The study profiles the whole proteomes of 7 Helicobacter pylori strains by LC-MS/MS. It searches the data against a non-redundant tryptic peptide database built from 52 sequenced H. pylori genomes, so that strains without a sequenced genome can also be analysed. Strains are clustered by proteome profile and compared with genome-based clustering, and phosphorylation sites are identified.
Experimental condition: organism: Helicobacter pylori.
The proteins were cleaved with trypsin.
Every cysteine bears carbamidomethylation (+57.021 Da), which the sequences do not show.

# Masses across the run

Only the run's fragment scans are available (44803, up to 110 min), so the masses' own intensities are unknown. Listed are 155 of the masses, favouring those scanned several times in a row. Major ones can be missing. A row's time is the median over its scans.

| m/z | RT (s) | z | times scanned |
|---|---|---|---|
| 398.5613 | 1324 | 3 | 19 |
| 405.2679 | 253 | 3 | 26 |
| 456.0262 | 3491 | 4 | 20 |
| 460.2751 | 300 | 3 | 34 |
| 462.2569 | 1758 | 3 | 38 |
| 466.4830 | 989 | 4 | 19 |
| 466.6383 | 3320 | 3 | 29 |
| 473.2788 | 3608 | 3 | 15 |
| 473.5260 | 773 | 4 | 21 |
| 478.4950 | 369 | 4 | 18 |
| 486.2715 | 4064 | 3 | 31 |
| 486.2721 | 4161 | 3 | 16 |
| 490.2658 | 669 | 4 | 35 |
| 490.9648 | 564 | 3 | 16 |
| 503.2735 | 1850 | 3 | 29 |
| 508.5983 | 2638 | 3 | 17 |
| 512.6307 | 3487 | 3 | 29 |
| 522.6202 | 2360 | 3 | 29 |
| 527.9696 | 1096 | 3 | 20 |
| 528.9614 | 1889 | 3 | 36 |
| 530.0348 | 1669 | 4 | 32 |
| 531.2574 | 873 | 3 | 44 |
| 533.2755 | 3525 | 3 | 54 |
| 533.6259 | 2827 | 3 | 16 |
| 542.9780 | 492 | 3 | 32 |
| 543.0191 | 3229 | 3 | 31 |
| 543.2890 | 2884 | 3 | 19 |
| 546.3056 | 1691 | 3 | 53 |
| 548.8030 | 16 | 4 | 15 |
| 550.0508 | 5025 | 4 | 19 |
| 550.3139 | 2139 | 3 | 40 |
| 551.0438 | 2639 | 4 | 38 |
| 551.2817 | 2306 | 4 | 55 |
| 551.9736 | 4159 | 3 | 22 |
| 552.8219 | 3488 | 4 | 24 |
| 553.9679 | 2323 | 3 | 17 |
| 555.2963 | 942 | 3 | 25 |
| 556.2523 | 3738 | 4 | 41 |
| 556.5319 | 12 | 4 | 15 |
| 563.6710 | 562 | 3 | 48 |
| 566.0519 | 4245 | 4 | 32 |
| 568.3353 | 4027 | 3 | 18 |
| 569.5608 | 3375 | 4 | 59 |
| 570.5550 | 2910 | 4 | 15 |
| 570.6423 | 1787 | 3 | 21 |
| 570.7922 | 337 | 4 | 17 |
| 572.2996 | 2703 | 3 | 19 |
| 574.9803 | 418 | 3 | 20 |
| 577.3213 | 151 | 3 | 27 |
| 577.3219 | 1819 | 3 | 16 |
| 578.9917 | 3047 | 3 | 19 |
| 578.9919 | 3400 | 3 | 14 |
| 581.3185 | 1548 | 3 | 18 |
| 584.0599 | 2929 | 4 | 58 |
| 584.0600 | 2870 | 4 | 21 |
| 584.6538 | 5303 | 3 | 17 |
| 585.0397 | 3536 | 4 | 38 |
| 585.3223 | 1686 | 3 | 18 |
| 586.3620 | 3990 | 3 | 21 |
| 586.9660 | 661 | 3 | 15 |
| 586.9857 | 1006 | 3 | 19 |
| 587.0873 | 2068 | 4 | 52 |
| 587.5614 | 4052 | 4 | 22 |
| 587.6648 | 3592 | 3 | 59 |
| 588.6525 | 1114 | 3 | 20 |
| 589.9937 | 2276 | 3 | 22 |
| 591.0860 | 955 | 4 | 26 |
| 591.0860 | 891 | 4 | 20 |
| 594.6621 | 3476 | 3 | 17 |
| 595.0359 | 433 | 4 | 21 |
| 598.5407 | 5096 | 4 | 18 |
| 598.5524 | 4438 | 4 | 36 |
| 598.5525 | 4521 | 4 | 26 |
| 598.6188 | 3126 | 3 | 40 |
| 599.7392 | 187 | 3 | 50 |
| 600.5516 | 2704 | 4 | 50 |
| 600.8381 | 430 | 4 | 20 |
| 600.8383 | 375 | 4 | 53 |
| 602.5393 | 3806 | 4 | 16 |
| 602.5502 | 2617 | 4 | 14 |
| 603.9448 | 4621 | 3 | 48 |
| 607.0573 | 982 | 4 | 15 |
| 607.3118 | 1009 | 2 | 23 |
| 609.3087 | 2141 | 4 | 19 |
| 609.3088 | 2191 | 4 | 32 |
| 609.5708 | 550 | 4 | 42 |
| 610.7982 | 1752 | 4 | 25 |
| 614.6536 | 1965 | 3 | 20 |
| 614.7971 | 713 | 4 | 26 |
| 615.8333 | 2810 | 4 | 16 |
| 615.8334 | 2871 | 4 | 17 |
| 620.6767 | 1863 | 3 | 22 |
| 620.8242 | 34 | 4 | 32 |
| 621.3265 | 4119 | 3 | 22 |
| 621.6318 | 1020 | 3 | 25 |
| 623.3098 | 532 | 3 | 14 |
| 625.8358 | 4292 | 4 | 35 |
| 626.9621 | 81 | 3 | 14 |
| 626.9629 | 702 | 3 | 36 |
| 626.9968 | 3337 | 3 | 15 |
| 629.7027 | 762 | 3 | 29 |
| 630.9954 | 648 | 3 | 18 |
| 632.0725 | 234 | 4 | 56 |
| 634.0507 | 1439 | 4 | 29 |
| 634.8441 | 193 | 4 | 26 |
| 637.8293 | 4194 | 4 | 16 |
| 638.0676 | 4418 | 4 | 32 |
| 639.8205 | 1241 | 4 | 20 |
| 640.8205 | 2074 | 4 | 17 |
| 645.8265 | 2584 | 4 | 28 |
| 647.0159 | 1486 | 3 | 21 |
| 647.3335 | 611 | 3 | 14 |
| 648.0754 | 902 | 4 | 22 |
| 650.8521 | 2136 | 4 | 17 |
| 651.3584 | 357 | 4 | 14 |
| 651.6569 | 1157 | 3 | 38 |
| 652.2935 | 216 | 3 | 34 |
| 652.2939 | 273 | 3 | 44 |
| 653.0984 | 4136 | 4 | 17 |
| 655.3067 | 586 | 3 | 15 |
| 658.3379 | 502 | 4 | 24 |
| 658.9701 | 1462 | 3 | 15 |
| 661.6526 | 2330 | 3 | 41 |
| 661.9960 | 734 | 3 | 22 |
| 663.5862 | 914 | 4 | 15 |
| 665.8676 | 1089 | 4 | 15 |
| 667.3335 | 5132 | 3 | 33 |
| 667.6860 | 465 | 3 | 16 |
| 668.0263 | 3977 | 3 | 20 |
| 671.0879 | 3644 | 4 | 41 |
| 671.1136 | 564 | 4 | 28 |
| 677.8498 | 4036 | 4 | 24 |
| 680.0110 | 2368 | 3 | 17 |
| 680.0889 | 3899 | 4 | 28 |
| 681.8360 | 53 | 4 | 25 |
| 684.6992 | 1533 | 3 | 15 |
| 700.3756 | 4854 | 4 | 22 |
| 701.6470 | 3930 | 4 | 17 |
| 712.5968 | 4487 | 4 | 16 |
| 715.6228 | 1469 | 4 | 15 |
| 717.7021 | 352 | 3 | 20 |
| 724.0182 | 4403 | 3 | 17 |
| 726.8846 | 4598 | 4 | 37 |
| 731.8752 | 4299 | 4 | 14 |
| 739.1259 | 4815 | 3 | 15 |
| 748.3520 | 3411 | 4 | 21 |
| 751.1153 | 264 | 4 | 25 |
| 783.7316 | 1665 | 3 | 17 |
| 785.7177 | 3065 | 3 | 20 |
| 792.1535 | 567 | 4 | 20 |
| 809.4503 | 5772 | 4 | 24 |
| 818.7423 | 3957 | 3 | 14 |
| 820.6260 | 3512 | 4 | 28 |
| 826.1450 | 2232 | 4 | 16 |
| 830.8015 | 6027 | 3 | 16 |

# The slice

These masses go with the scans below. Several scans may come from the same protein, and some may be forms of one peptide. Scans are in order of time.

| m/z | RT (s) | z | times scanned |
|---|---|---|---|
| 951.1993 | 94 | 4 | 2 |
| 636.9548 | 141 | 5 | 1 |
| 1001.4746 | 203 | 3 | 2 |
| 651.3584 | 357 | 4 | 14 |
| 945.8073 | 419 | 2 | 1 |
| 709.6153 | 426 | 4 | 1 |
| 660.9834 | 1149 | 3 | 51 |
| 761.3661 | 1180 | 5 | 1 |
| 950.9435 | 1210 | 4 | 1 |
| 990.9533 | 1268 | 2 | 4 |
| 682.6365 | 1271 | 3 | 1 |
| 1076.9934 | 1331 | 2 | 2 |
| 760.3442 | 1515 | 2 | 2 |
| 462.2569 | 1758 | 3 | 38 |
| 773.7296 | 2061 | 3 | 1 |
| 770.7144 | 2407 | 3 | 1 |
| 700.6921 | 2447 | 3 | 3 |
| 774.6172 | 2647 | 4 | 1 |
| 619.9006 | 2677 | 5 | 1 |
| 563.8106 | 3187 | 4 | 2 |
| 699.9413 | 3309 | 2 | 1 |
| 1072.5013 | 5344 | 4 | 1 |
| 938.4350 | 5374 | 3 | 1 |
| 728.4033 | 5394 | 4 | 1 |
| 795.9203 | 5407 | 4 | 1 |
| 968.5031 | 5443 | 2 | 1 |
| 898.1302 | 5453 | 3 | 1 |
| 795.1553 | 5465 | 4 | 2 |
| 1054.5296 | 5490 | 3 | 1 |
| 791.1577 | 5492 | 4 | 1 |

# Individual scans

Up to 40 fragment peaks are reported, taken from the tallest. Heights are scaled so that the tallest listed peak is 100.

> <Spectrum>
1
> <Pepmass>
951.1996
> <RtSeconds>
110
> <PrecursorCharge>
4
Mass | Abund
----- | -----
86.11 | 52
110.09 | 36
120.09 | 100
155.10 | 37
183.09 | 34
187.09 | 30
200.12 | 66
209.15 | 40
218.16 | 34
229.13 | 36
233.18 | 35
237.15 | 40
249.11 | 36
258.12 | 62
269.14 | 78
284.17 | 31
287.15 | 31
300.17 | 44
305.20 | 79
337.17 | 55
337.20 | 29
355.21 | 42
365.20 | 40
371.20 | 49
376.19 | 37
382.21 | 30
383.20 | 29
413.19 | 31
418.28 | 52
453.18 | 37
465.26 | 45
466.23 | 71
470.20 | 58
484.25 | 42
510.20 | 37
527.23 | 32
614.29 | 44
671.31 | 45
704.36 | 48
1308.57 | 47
Peak assignments: y4 = 418.28, y7 +GND = 704.36, y13 = 1308.57, b4-H2O = 382.21, b4-NH3 = 383.20, b5-NH3 = 484.25, b6-H2O = 614.29, b7-H2O = 671.31
ID: QASITMGPSGNGGAAGAFLDAALAQHVFNSANAGNDLSAK
Probability correct: 0.60
Source protein: Adhesin (alpB, A0PAR1), if the peptide is right

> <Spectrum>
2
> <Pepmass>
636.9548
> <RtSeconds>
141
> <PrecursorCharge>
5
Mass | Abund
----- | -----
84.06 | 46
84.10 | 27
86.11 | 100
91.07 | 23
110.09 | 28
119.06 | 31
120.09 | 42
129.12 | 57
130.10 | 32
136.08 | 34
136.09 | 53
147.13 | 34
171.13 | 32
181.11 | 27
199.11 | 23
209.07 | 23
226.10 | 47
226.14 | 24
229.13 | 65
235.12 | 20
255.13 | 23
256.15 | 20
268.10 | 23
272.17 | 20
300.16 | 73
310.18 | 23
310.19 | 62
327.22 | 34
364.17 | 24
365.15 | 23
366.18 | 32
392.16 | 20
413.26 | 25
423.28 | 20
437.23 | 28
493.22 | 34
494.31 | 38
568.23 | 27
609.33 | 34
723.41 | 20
Peak assignments: no ion series assigned
ID: unidentified

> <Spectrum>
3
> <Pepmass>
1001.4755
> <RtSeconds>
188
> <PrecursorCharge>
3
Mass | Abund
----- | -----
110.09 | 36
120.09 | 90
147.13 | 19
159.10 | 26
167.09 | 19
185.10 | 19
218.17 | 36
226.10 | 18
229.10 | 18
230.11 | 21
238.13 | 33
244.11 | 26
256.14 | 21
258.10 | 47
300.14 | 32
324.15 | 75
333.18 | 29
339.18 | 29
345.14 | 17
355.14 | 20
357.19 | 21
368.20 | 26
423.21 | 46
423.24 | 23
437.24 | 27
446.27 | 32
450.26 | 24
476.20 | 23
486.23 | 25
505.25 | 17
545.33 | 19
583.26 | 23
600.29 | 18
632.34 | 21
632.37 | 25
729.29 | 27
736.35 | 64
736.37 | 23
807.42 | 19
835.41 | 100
Peak assignments: y3 +DAK = 333.18, y3++ = 167.09, y4 +L = 446.27, y5 +V = 545.33, y6 +S = 632.37, b3 +GGN = 229.10, b4 +A = 300.14, b7 +IWH = 736.35, b8 +V = 835.41, internal-WHV = 423.21, internal-IWH = 437.24, internal-PCFA = 476.20, internal-PSATE = 486.23
ID: GGNAIWHVPCFAAFPSATEN(deam)ELSVLDAK
Probability correct: 0.40
Not ruled out: GGNAIWHVPCFAAFPSATENELSVLDAK selected as M+1 (0.35)
The extra dalton could be deamidation or an isotope peak.
Source protein: NADP-specific glutamate dehydrogenase (gdhA, Q9ZKD8), if the peptide is right

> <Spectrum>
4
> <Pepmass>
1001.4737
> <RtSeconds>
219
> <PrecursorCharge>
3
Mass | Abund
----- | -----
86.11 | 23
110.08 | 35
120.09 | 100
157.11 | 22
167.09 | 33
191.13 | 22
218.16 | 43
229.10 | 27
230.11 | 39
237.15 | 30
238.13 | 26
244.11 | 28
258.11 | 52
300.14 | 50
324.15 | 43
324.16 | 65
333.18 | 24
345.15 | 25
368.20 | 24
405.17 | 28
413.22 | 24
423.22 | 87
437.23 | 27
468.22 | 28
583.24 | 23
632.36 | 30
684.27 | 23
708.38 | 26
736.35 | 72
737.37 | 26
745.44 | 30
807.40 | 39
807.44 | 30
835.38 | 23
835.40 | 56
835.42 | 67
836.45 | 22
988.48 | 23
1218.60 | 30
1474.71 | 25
Peak assignments: y3 +DAK = 333.18, y3++ = 167.09, y6 +SVL = 632.36, y7 +L = 745.44, y11 = 1218.60, y14++ +PSA = 737.37, b4 = 300.14, b5 +I = 413.22, b7 +WH = 736.35, b8 +V = 835.42, a8 = 807.44, internal-PCF = 405.17, internal-WHV = 423.22, internal-IWH = 437.23
ID: GGNAIWHVPCFAAFPSATENELSVLDAK selected as M+1
Probability correct: 0.65
Not ruled out: GGNAIWHVPCFAAFPSATEN(deam)ELSVLDAK (0.10)
The extra dalton could be deamidation or an isotope peak.
Source protein: NADP-specific glutamate dehydrogenase (gdhA, Q9ZKD8), if the peptide is right

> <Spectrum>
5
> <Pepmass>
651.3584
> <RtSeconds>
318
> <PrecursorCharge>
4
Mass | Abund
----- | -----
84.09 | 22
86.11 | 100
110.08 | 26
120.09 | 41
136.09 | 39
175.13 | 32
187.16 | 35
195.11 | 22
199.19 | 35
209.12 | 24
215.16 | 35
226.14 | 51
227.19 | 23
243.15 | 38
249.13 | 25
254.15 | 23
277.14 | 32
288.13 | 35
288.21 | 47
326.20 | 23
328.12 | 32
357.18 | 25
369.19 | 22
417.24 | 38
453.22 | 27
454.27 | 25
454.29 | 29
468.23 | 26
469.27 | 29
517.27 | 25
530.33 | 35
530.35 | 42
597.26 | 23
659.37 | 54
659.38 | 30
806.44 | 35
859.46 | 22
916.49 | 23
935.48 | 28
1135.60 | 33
Peak assignments: y3 +ELR = 417.24, y3++ = 209.12, y4 +L = 530.33, y5 +E = 659.37, y6 +F = 806.44, y7 +E = 935.48, y7++ = 468.23, y9 +SL = 1135.60, y2-NH3++ = 136.09
ID: LLLTGELPKNQEESLEFELELR selected as M+2
Probability correct: 0.75
Not ruled out: LLLTGELPKN(deam)QEESLEFELELR selected as M+1 (0.10)
The extra dalton could be deamidation or an isotope peak.
Source protein: a variant or close relative of Citrate synthase (gltA, Q9ZN37)

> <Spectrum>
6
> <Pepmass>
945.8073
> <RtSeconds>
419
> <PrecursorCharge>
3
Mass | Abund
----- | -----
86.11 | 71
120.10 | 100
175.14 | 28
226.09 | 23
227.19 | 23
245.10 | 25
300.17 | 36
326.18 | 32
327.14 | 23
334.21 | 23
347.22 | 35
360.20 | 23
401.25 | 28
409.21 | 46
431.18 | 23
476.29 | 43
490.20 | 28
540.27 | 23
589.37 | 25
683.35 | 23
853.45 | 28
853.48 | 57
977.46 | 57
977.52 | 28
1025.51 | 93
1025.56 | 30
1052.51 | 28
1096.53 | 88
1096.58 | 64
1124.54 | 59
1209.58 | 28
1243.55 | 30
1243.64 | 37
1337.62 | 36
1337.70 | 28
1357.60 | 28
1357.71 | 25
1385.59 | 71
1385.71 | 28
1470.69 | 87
Peak assignments: y4 = 476.29, y5 +I = 589.37, y7 +TY = 853.48, y9 +GD = 1025.51, y10 +A = 1096.58, y12 +QL = 1337.70, b10 = 977.46, b11 +F = 1124.54, b14 +FGG = 1385.71, y10-NH3++ = 540.27
ID: SFGSRSLNAGFFGGIQLAGDTYISTLR
Probability correct: 0.90
Source protein: Adhesin (alpB, A0PAR1)

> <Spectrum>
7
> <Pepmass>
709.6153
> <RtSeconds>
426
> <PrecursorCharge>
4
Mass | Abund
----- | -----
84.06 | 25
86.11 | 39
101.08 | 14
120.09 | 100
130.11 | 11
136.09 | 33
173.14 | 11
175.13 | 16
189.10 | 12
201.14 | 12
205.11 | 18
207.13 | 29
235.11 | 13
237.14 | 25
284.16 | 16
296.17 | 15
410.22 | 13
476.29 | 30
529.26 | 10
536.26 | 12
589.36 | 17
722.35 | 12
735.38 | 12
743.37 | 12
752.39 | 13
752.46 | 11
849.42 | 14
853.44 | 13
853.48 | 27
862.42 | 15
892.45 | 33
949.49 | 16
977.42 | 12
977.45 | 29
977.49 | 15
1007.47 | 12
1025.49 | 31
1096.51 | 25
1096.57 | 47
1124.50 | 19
The same neutral mass as scan 6, in a different charge state and at about the same time. Recurring here: that scan's y4, y5, y7 and y10.
Peak assignments: y4 = 476.29, y5 +I = 589.36, y7 +TY = 853.48, y10 +AGD = 1096.57, b2 +SF = 235.11, b7 = 735.38, b8 +N = 849.42, b10 +AG = 977.49, y2-NH3++ = 136.09, y18-H2O++ = 949.49
ID: SFGSRSLNAGFFGGIQLAGDTYISTLR
Probability correct: 0.90
Source protein: Adhesin (alpB, A0PAR1)

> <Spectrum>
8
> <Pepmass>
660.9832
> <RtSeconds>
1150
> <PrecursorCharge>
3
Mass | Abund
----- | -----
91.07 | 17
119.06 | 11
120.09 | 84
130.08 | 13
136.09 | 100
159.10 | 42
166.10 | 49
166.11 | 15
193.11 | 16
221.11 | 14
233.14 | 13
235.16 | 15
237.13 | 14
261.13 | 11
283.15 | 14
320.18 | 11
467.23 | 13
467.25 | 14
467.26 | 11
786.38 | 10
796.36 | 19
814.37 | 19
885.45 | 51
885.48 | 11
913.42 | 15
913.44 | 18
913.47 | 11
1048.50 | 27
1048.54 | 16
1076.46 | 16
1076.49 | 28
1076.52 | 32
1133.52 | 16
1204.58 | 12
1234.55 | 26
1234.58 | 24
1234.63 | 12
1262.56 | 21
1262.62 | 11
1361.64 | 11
Peak assignments: y2 +AF = 237.13, b3 +YFR = 467.25, b6 +PYS = 814.37, b7 +V = 913.47, b8 +Y = 1076.52, b9 +W = 1262.62, b10 +V = 1361.64, b6-H2O = 796.36, a2 = 283.15, a7 = 885.48, a8 = 1048.54, a9 = 1234.63
ID: YFRPYSVYWVYGYAF
Probability correct: 0.99
Source protein: Adhesin (alpB, A0PAR1)

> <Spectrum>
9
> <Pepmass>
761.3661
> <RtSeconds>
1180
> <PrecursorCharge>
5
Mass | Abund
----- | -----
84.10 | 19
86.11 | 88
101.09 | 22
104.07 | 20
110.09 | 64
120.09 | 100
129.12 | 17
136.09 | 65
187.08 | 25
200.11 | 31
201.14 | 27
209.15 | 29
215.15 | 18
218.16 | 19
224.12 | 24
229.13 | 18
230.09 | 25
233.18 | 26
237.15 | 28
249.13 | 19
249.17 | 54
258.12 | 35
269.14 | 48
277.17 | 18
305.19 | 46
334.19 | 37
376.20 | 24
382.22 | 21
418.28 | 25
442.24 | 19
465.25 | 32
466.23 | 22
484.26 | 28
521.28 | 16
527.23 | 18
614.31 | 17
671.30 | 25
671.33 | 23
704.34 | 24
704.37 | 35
Peak assignments: y3 +SAK = 305.19, y4 +L = 418.28, y7 +GND = 704.37, y14++ = 704.34, b4-H2O = 382.22, b5-NH3 = 484.26, b6-H2O = 614.31, b7-H2O = 671.33
ID: QASITMGPSGN(deam)GGAAGAFLDAALAQHVFNSANAGNDLSAK
Probability correct: 0.25
Not ruled out: QASITMGPSGNGGAAGAFLDAALAQHVFNSANAGNDLSAK selected as M+1 (0.20)
Source protein: Adhesin (alpB, A0PAR1), if the peptide is right

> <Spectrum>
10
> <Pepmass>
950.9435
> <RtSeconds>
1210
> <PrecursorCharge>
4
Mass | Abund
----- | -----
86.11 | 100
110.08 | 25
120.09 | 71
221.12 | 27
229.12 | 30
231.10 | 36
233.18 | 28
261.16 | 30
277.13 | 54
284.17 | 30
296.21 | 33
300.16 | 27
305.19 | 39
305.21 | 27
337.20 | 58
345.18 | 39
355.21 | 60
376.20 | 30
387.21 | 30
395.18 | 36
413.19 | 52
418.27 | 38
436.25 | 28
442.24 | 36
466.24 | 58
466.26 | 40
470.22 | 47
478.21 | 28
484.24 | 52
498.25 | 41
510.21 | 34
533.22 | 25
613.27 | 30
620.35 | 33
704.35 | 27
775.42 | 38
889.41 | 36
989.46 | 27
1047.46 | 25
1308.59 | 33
Peak assignments: y3 +SAK = 305.19, y4 +L = 418.27, y7 +GND = 704.35, y8 +A = 775.42, y9 +N = 889.41, y13 = 1308.59, b5 = 484.24, b5-H2O = 466.24, b6-H2O = 613.27, internal-HVFN = 498.25
ID: (pyro)-QASITM(ox)GPSGNGGAAGAFLDAALAQHVFNSANAGNDLSAK
Probability correct: 0.60
Source protein: Adhesin (alpB, A0PAR1), if the peptide is right

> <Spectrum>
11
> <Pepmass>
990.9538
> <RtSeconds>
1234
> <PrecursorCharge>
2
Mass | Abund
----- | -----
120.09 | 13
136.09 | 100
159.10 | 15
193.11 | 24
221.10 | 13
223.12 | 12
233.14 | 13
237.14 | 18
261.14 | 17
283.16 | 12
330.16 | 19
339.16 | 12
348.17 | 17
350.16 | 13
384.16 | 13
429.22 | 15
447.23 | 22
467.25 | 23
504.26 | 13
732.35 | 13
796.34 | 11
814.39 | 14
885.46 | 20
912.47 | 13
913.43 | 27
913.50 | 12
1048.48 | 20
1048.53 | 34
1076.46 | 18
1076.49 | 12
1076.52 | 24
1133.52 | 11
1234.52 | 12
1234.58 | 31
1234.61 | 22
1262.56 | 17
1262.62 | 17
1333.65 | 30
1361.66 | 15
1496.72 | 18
The same neutral mass as scan 8, in a different charge state. Recurring here: that scan's b3, b8, b9 and b10.
Peak assignments: b3 +YFR = 467.25, b6 +PYS = 814.39, b7 +V = 913.43, b8 +Y = 1076.52, b9 +W = 1262.62, b10 +V = 1361.66, y12-H2O = 1496.72, a7 = 885.46, a8 = 1048.53, a9 = 1234.61
ID: YFRPYSVYWVYGYAF
Probability correct: 0.90
Source protein: Adhesin (alpB, A0PAR1)

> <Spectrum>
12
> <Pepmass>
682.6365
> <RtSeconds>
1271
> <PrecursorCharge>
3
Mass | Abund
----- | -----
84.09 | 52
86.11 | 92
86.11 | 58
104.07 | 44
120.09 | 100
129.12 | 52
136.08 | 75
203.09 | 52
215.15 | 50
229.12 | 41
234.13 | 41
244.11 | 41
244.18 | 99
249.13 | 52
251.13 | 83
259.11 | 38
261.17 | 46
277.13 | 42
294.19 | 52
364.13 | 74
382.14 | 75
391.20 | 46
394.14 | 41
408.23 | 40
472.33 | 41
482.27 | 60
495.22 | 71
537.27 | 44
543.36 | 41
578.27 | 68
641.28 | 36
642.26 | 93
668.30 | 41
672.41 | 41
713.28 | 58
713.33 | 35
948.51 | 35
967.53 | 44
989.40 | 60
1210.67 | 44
Peak assignments: y2 +FK = 294.19, y3 +N = 408.23, y4 +E = 537.27, y5 +M = 668.30, b3 +DEH = 382.14, b4 +L = 495.22, b5 +M(ox) = 642.26, b6 +A = 713.28, b8 +FE = 989.40, y3-NH3 = 391.20, b3-H2O = 364.13, b5-CH4SO = 578.27
ID: DEHLM(ox)AFELEFMENFK
Probability correct: 0.99
Source protein: Flagellar motor protein (BB413_06225, A0A024C633)

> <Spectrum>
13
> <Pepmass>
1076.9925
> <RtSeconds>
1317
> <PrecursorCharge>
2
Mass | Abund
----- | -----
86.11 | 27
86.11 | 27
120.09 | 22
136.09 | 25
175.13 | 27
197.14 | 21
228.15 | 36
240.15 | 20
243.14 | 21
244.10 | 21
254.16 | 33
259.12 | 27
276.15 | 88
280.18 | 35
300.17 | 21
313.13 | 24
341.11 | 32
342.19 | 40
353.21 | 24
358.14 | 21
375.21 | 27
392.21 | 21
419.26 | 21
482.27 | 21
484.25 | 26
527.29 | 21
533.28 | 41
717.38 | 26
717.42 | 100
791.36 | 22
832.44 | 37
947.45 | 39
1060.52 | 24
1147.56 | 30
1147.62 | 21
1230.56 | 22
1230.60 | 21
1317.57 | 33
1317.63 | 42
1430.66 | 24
Peak assignments: y4 = 533.28, y6 +AI = 717.42, y7 +D = 832.44, y8 +D = 947.45, y9 +I = 1060.52, y10 +S = 1147.56, b3 +INN = 342.19, y11-CH4SO = 1230.60, y12-CH4SO = 1317.63, internal-NNE = 358.14
ID: INNESTLSM(ox)SIDDAINLMR
Probability correct: 0.90
Source protein: Peptidase S41 (B0X56_03870, A0ABD6QXG8)

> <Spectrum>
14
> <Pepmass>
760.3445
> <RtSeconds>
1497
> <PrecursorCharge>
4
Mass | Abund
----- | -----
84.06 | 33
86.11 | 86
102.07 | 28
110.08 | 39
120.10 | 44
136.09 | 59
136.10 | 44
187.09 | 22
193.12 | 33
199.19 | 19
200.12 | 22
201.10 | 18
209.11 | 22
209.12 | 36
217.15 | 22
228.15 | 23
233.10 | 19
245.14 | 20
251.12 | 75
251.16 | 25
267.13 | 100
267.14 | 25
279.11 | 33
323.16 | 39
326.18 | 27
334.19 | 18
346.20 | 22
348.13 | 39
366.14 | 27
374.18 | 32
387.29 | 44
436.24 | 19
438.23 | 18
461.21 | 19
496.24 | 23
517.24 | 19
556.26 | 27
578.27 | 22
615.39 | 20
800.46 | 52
Peak assignments: no ion series assigned
ID: not identified

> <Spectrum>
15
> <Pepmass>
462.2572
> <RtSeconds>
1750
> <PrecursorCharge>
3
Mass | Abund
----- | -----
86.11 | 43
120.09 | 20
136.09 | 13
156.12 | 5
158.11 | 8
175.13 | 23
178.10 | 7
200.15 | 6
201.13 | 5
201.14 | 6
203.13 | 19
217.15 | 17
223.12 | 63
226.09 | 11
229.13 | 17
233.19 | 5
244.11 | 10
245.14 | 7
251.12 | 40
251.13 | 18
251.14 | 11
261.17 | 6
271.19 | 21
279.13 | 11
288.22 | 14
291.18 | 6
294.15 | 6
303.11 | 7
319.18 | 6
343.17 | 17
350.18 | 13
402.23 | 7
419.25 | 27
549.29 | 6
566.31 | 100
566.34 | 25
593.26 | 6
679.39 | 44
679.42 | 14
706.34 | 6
Peak assignments: y2 +LR = 288.22, y3 +M = 419.25, y4 +F = 566.31, y5 +L = 679.39, b3 +SYV = 350.18, b5 +EN = 593.26, b6 +I = 706.34, y2-NH3++ = 136.09, y3-NH3 = 402.23, y4-NH3 = 549.29
ID: SYVENILFMLR
Probability correct: 0.99
Source protein: Citrate synthase (gltA, Q9ZN37)

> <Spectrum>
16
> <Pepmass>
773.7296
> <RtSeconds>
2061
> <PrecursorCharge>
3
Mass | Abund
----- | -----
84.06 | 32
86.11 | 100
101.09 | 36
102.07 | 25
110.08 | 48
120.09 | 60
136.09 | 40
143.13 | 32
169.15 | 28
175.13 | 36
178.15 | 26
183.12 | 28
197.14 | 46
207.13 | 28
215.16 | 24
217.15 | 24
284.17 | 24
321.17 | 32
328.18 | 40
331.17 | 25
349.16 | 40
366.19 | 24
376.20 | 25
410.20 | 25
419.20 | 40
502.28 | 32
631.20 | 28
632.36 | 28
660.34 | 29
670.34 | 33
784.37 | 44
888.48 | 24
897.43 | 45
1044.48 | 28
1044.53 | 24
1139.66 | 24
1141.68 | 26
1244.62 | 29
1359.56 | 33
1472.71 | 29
Peak assignments: y5 = 670.34, y6 +N = 784.37, y7 +L = 897.43, y8 +F = 1044.53, y10 +EA = 1244.62, y12 +ID = 1472.71, y3-NH3 = 419.20
ID: GIQALNLHIDEAFLNSFNFR
Probability correct: 0.90
Source protein: tRNA threonylcarbamoyladenosine dehydratase (RGC53_02725, A0AAW8XEJ7)

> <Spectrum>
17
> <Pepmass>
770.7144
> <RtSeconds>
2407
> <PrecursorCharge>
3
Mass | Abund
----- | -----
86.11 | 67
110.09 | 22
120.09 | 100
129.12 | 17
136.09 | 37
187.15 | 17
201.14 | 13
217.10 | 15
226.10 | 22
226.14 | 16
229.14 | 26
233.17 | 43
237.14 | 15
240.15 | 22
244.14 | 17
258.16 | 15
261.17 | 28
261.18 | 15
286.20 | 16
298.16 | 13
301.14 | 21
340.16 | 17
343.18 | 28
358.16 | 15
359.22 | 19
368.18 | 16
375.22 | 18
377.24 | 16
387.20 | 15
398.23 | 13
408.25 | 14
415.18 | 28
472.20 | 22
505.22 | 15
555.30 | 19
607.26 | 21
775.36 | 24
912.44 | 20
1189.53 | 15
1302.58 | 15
Peak assignments: y4 = 555.30, y6 +GY = 775.36, y7 +H = 912.44, y10 +GGY = 1189.53, y11 +I = 1302.58, b2 +IF = 261.17, b4-H2O = 387.20, a2 = 233.17
ID: IFGSIVEDFIGGYHGYFFNK
Probability correct: 0.90
Source protein: Membrane protein (AA973_04155, A0A1A9H8N3)

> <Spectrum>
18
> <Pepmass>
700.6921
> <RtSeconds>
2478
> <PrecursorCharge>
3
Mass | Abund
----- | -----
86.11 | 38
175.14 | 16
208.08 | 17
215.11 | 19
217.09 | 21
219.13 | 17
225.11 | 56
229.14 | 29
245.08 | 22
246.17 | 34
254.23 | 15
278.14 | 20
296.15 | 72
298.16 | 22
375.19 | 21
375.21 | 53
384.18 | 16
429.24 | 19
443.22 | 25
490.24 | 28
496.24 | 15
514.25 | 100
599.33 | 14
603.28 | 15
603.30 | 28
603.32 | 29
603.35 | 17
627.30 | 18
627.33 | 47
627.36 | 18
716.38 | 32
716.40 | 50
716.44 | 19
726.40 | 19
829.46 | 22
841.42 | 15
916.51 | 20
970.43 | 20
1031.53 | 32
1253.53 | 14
Peak assignments: y3 +EAR = 375.19, y4 +D = 490.24, y5 +I = 603.30, y6 +L = 716.40, y7 +I = 829.46, y8 +S = 916.51, y9 +D = 1031.53, b4 = 443.22, b5 +A = 514.25, b6 +I = 627.33, b7 +V = 726.40, b8 +D = 841.42, b9 +E = 970.43, b3-H2O = 278.14, b5-H2O = 496.24, b12-H2O++ = 627.30, a6 = 599.33
ID: SHAFAIVDEVDSILIDEAR
Probability correct: 0.99
Source protein: Protein translocase subunit SecA (secA, O25475)

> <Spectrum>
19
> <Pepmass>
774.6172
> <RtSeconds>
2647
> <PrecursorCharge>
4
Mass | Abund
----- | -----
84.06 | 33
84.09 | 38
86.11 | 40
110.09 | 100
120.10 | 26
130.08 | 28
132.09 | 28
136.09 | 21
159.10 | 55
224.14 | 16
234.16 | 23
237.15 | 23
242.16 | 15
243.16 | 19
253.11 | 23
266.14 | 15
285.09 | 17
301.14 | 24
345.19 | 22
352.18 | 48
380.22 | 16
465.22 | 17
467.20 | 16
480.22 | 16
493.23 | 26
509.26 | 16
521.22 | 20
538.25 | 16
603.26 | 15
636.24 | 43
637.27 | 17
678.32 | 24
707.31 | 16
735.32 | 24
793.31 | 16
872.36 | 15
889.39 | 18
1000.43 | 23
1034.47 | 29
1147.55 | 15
Peak assignments: y5 = 678.32, y6 +D = 793.31, y9 +GLA = 1034.47, y10 +I = 1147.55, b4 = 538.25, b7 +DVH = 889.39, y3-H2O = 345.19, y8-H2O++ = 480.22, b8-NH3 = 1000.43
ID: WDVHDVHQILEEYHFIGLADWEESK
Probability correct: 0.90
Source protein: Pyruvate kinase (RGC53_04465, A0AAW8XEB6)

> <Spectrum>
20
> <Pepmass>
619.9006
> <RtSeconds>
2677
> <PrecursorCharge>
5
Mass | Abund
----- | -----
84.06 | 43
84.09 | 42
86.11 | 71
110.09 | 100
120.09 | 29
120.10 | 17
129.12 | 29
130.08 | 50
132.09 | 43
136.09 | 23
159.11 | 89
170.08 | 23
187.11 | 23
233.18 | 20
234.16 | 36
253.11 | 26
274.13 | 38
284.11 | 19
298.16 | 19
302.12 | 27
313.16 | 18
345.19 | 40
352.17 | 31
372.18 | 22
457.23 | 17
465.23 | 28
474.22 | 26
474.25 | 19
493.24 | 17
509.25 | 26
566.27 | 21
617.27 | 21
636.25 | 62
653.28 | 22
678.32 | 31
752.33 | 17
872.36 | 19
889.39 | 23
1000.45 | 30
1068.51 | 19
Peak assignments: y5 = 678.32, b2 +WD = 302.12, b5 +VHD = 653.28, b6 +V = 752.33, b7 +H = 889.39, b8++ +Q = 509.25, y3-H2O = 345.19, y4-H2O = 474.22, b2-H2O = 284.11, b8-NH3 = 1000.45, a2 = 274.13, internal-LEE = 372.18
ID: WDVHDVHQILEEYHFIGLADWEESK
Probability correct: 0.90
Source protein: Pyruvate kinase (RGC53_04465, A0AAW8XEB6)

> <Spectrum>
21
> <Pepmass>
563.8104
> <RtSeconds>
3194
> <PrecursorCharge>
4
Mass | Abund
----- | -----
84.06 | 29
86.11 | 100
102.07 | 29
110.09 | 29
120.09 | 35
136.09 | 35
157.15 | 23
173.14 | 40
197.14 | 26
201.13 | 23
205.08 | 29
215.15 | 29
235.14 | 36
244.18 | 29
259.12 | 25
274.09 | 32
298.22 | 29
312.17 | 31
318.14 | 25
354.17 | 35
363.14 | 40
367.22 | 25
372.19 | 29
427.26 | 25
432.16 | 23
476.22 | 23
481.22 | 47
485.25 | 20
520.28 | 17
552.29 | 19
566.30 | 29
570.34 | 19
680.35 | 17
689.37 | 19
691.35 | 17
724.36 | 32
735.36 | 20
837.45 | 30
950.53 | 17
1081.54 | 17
Peak assignments: y6 = 724.36, y7 +L = 837.45, y8 +I = 950.53, b4 = 363.14, b5 +L = 476.22, y6-NH3++ = 354.17, b3-H2O = 274.09
ID: M(ox)GSALASLEEIALILNQTHPK
Probability correct: 0.90
Source protein: Bifunctional protein HldE (rfaE1, A0ABD7CCD4)

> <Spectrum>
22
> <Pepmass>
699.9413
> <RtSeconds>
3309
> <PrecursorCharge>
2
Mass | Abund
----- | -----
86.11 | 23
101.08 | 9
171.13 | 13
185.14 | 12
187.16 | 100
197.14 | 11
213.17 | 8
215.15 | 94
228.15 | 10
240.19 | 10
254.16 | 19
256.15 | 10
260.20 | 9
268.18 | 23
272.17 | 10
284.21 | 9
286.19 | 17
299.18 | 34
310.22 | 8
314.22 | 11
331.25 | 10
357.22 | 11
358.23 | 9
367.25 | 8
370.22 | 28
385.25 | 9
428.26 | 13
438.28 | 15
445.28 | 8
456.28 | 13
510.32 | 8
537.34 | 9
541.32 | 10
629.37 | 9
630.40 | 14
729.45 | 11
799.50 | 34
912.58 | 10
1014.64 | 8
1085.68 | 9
Peak assignments: y2 +LK = 260.20, y3 +A = 331.25, y6 +ALN(deam) = 630.40, y7 +V = 729.45, y10 +TLA = 1014.64, y11 +A = 1085.68, b3 +TLV = 314.22, b4 +A = 385.25, y4-H2O = 428.26, b4-H2O = 367.25, a2 = 187.16
ID: TLVATLAVALN(deam)ALK
Probability correct: 0.35
Not ruled out: TLVATLAVALNALK selected as M+1 (0.15)
The extra dalton could be deamidation or an isotope peak.
Source protein: Protein translocase subunit SecA (secA, O25475), if the peptide is right

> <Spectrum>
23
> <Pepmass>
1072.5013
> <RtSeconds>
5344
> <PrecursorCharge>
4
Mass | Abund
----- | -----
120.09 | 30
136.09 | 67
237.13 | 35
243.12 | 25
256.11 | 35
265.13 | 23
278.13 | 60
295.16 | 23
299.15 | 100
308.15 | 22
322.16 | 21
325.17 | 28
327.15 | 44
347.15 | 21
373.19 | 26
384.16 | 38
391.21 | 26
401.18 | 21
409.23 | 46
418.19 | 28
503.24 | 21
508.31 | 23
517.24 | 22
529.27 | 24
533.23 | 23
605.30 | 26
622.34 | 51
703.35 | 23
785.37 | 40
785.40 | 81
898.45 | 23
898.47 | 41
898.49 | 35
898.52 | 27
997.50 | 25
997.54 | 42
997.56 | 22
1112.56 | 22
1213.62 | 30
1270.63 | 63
Peak assignments: y3 +FSR = 409.23, y4 +V = 508.31, y5 +N = 622.34, y6 +Y = 785.40, y7 +L = 898.47, y8 +V = 997.54, y9 +D = 1112.56, y10 +T = 1213.62, y11 +G = 1270.63, b3 +YYG = 384.16, y3-H2O = 391.21, y5-NH3 = 605.30
ID: YYGFFSYNGAGVGNGPTYNQVNLLTYGVGTDVLYNVFSR
Probability correct: 0.90
Source protein: Adhesin (alpB, A0PAR1)

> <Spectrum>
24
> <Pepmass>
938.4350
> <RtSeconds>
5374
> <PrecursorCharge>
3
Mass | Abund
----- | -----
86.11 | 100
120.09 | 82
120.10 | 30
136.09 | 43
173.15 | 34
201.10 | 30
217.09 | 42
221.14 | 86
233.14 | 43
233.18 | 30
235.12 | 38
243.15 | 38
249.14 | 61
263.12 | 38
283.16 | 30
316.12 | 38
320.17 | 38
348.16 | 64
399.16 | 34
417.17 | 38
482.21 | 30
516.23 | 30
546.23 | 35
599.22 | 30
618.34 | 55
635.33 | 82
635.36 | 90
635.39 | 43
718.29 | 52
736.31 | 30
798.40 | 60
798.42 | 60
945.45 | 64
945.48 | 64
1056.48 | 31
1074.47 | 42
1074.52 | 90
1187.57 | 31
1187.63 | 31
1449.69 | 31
Peak assignments: y5 = 635.36, y6 +Y = 798.42, y7 +F = 945.48, y8 +E = 1074.52, y9 +L = 1187.63, y11 +DF = 1449.69, b3 +TFA = 320.17, b7 = 736.31, y2-NH3++ = 136.09, y5-NH3 = 618.34, y8-H2O = 1056.48, b7-H2O = 718.29, internal-FAE = 348.16
ID: TFAETDAEVSEAIDFLEFYPYSLR
Probability correct: 0.90
Source protein: L-glutamate gamma-semialdehyde dehydrogenase (F7218_02085, A0A7K1NZN3)

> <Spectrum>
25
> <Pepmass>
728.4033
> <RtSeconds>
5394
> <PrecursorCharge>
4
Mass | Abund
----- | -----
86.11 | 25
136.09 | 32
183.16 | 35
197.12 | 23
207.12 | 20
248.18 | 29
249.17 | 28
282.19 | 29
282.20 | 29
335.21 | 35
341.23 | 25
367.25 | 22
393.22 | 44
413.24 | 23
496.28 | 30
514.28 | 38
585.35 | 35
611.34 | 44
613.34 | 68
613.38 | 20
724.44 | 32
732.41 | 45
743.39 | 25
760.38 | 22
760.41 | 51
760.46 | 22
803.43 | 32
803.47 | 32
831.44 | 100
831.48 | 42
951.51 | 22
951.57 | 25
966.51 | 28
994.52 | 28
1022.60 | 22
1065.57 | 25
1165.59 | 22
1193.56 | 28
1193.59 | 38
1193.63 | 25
Peak assignments: y5 = 611.34, y6 +I = 724.44, y9 +GGI = 951.57, y10 +A = 1022.60, b4 = 413.24, b4++ = 207.12, b5 +T = 514.28, b6 +V = 613.34, b7 +F = 760.41, b8 +A = 831.44, b9 +Y = 994.52, b10 +A = 1065.57, b11 +Q = 1193.59, b15++ = 803.43, b5-H2O = 496.28, b7-NH3 = 743.39, a6 = 585.35, a8 = 803.47, internal-PIA = 282.19, internal-GGII = 341.23
ID: RGQATVFAYAQPIAMLAVAGGIIYLSTK
Probability correct: 0.90
Source protein: CagC protein (cagC, E0WJD6)

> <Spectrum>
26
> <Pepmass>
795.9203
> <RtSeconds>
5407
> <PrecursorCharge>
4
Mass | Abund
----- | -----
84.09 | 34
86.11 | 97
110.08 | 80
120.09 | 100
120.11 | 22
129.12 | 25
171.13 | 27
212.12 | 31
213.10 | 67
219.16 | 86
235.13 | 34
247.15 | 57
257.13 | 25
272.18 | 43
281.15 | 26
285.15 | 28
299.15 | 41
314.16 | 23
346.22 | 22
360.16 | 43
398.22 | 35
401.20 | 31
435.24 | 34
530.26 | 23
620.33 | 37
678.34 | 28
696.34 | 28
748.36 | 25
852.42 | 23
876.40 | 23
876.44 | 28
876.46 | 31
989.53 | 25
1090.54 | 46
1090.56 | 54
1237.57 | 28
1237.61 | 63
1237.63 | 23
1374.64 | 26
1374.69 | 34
Peak assignments: y3 +YPR = 435.24, y5 +NA = 620.33, y6 +Q = 748.36, y8 +GA = 876.44, y9 +L = 989.53, y10 +T = 1090.56, y11 +F = 1237.63, y12 +H = 1374.69, b3 +VFV = 346.22, b7 = 852.42, Imm-R = 129.12
ID: VFVFPDFLGLLPNSFLHFTLGAQNAYPR
Probability correct: 0.90
Source protein: Triosephosphate isomerase (tpiA, A0AAE7ASB8)

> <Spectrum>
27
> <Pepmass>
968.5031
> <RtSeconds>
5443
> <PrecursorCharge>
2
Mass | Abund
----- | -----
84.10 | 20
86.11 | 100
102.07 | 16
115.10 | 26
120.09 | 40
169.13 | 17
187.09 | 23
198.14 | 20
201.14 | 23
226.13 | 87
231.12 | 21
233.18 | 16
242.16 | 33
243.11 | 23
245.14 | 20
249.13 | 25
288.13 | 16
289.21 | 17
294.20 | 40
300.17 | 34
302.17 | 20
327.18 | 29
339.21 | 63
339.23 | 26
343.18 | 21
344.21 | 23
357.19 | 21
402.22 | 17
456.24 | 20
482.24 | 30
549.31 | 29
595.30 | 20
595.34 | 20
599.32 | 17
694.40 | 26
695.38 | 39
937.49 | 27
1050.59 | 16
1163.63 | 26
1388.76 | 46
Peak assignments: y4 = 482.24, y6 +VI = 694.40, y8 +NE = 937.49, y9 +I = 1050.59, y10 +L = 1163.63, y12 +PQ = 1388.76
ID: ADLFTPQLINEVIGMFK
Probability correct: 0.90
Source protein: Ribonucleoside-diphosphate reductase subunit beta (nrdB, P55983)

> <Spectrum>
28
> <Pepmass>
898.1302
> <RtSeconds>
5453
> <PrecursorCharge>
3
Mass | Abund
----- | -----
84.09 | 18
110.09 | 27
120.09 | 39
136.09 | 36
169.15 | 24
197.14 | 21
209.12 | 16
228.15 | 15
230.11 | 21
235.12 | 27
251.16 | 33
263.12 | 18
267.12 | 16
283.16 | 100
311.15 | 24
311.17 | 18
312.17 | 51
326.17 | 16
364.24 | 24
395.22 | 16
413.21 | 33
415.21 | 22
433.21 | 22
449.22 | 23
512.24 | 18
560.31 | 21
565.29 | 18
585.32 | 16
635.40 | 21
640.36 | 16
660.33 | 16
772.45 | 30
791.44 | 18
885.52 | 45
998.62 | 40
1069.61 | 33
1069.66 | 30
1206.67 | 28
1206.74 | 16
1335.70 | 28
Peak assignments: y5 = 635.40, y6 +H = 772.45, y7 +L = 885.52, y8 +I = 998.62, y9 +A = 1069.66, y10 +H = 1206.74, y11 +E = 1335.70, b2 +YF = 311.15, y2-H2O = 228.15
ID: YFMPVDTYIGGIEHAILHLLYAR
Probability correct: 0.90
Source protein: Leucine--tRNA ligase (leuS, Q9ZJ63)

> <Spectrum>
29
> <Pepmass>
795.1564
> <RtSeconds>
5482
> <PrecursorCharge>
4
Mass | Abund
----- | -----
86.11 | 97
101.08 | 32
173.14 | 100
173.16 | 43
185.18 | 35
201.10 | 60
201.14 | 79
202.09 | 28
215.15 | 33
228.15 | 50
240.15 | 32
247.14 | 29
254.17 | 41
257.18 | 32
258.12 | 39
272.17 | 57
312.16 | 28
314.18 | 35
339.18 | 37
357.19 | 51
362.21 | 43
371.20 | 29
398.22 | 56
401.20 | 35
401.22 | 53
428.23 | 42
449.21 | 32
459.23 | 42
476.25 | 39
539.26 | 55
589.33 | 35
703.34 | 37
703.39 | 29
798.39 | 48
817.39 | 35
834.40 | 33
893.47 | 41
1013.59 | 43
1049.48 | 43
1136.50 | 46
Peak assignments: y3 +SQK = 362.21, y4 +N = 476.25, y5 +L = 589.33, y6 +N = 703.39, y7 +M = 834.40, y9 +SQ = 1049.48, y10 +S = 1136.50, b4 = 401.20, y4-NH3 = 459.23, y7-NH3 = 817.39, b8-H2O = 798.39, internal-STIM(ox) = 449.21
ID: SLAEINSTIM(ox)VIVQEINAVSSQMNLNSQK
Probability correct: 0.90
Source protein: Chemotaxis protein (AA973_00520, A0A1A9H7M5)

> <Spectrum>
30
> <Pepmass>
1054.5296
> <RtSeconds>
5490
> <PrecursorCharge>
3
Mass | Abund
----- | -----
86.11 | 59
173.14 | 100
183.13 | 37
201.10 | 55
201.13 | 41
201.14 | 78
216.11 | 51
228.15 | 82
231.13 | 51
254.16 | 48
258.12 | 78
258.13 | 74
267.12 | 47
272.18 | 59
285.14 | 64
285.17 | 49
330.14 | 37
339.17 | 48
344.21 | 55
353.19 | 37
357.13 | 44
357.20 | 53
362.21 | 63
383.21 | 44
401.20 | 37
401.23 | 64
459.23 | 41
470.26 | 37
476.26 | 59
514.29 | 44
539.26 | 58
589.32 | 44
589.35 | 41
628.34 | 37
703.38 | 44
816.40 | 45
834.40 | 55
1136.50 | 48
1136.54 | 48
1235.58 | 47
Relative to scan 29, the neutral mass is about 16.03 Da lighter. The peaks in common include that scan's b4, y3, y4, y5, y6 and y7.
Peak assignments: y3 +SQK = 362.21, y4 +N = 476.26, y5 +L = 589.32, y6 +N = 703.38, y7 +M = 834.40, y10 +SSQ = 1136.54, y11 +V = 1235.58, b2 +SL = 201.13, b4 +AE = 401.20, b5 +I = 514.29, b6 +N = 628.34, b8 +ST = 816.40, y4-NH3 = 459.23, internal-NSQ = 330.14, internal-IVQE = 470.26
ID: SLAEINSTIMVIVQEINAVSSQMNLNSQK
Probability correct: 0.90
Source protein: Chemotaxis protein (AA973_00520, A0A1A9H7M5)

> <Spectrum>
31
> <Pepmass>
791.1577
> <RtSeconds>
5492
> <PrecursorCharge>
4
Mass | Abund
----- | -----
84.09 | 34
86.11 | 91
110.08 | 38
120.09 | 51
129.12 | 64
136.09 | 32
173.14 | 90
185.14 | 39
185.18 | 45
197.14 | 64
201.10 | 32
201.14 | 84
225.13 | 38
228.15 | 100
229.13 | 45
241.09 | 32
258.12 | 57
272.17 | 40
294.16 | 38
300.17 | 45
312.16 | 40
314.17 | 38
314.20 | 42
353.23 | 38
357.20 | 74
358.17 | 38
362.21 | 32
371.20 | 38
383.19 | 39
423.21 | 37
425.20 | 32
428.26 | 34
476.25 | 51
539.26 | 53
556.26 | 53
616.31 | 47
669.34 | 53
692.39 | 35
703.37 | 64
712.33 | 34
The same neutral mass as scan 30, in a different charge state and at about the same time. The peaks in common include that scan's y3, y4 and y6.
Peak assignments: y3 +SQK = 362.21, y4 +N = 476.25, y6 +NL = 703.37, b3 +SLA = 272.17, b4-H2O = 383.19
ID: SLAEINSTIMVIVQEINAVSSQMNLNSQK
Probability correct: 0.60
Source protein: Chemotaxis protein (AA973_00520, A0A1A9H7M5), if the peptide is right

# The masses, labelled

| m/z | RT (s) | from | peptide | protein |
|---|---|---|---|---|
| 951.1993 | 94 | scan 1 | QASITMGPSGNGGAAGAFLDAALAQHVFNSANAGNDLSAK (uncertain) | alpB, if the peptide is right |
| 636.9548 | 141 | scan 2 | unknown | - |
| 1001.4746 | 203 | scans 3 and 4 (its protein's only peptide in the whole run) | GGNAIWHVPCFAAFPSATENELSVLDAK selected as M+1 (uncertain) | gdhA, if the peptide is right (rests on one peptide) |
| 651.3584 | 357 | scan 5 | LLLTGELPKNQEESLEFELELR selected as M+2 (uncertain) | a variant or close relative of gltA |
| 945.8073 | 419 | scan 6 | SFGSRSLNAGFFGGIQLAGDTYISTLR | alpB |
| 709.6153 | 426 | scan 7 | SFGSRSLNAGFFGGIQLAGDTYISTLR | alpB |
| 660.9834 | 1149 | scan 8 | YFRPYSVYWVYGYAF | alpB |
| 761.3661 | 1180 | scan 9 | QASITMGPSGN(deam)GGAAGAFLDAALAQHVFNSANAGNDLSAK (only a guess) | alpB, if the peptide is right |
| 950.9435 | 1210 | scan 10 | (pyro)-QASITM(ox)GPSGNGGAAGAFLDAALAQHVFNSANAGNDLSAK (uncertain) | alpB, if the peptide is right |
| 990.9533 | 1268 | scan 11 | YFRPYSVYWVYGYAF | alpB |
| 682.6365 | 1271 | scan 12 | DEHLM(ox)AFELEFMENFK | Flagellar motor protein (A0A024C633) |
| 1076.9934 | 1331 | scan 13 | INNESTLSM(ox)SIDDAINLMR | Peptidase S41 (A0ABD6QXG8) |
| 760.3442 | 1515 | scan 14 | unknown | - |
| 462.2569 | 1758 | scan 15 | SYVENILFMLR | gltA |
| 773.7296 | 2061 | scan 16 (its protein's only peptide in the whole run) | GIQALNLHIDEAFLNSFNFR | tRNA threonylcarbamoyladenosine dehydratase (A0AAW8XEJ7) (rests on one peptide) |
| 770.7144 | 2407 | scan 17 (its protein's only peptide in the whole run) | IFGSIVEDFIGGYHGYFFNK | Membrane protein (A0A1A9H8N3) (rests on one peptide) |
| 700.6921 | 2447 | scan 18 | SHAFAIVDEVDSILIDEAR | secA |
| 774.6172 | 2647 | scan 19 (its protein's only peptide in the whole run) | WDVHDVHQILEEYHFIGLADWEESK | Pyruvate kinase (A0AAW8XEB6) (rests on one peptide) |
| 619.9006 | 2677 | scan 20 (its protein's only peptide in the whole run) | WDVHDVHQILEEYHFIGLADWEESK | Pyruvate kinase (A0AAW8XEB6) (rests on one peptide) |
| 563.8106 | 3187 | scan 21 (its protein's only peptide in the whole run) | M(ox)GSALASLEEIALILNQTHPK | rfaE1 (rests on one peptide) |
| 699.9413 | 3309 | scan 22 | TLVATLAVALN(deam)ALK (only a guess) | secA, if the peptide is right |
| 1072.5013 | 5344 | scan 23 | YYGFFSYNGAGVGNGPTYNQVNLLTYGVGTDVLYNVFSR | alpB |
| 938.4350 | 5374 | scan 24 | TFAETDAEVSEAIDFLEFYPYSLR | L-glutamate gamma-semialdehyde dehydrogenase (A0A7K1NZN3) |
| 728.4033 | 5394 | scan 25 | RGQATVFAYAQPIAMLAVAGGIIYLSTK | cagC |
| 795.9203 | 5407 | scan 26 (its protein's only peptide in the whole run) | VFVFPDFLGLLPNSFLHFTLGAQNAYPR | tpiA (rests on one peptide) |
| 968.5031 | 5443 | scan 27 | ADLFTPQLINEVIGMFK | nrdB |
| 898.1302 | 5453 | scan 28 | YFMPVDTYIGGIEHAILHLLYAR | leuS |
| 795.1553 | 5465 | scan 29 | SLAEINSTIM(ox)VIVQEINAVSSQMNLNSQK | Chemotaxis protein (A0A1A9H7M5) |
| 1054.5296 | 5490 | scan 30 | SLAEINSTIMVIVQEINAVSSQMNLNSQK | Chemotaxis protein (A0A1A9H7M5) |
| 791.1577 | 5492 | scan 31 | SLAEINSTIMVIVQEINAVSSQMNLNSQK (uncertain) | Chemotaxis protein (A0A1A9H7M5), if the peptide is right |

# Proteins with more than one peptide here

- Scans 5 and 15: 2 peptides of Citrate synthase (gltA, Q9ZN37) or of its close relatives.
- Scans 6, 7, 8, 11 and 23: 3 peptides of Adhesin (alpB, A0PAR1). These scans cover residues 382-447 and 511-525 of its 525 residues. Scans 1, 9 and 10 may belong here too.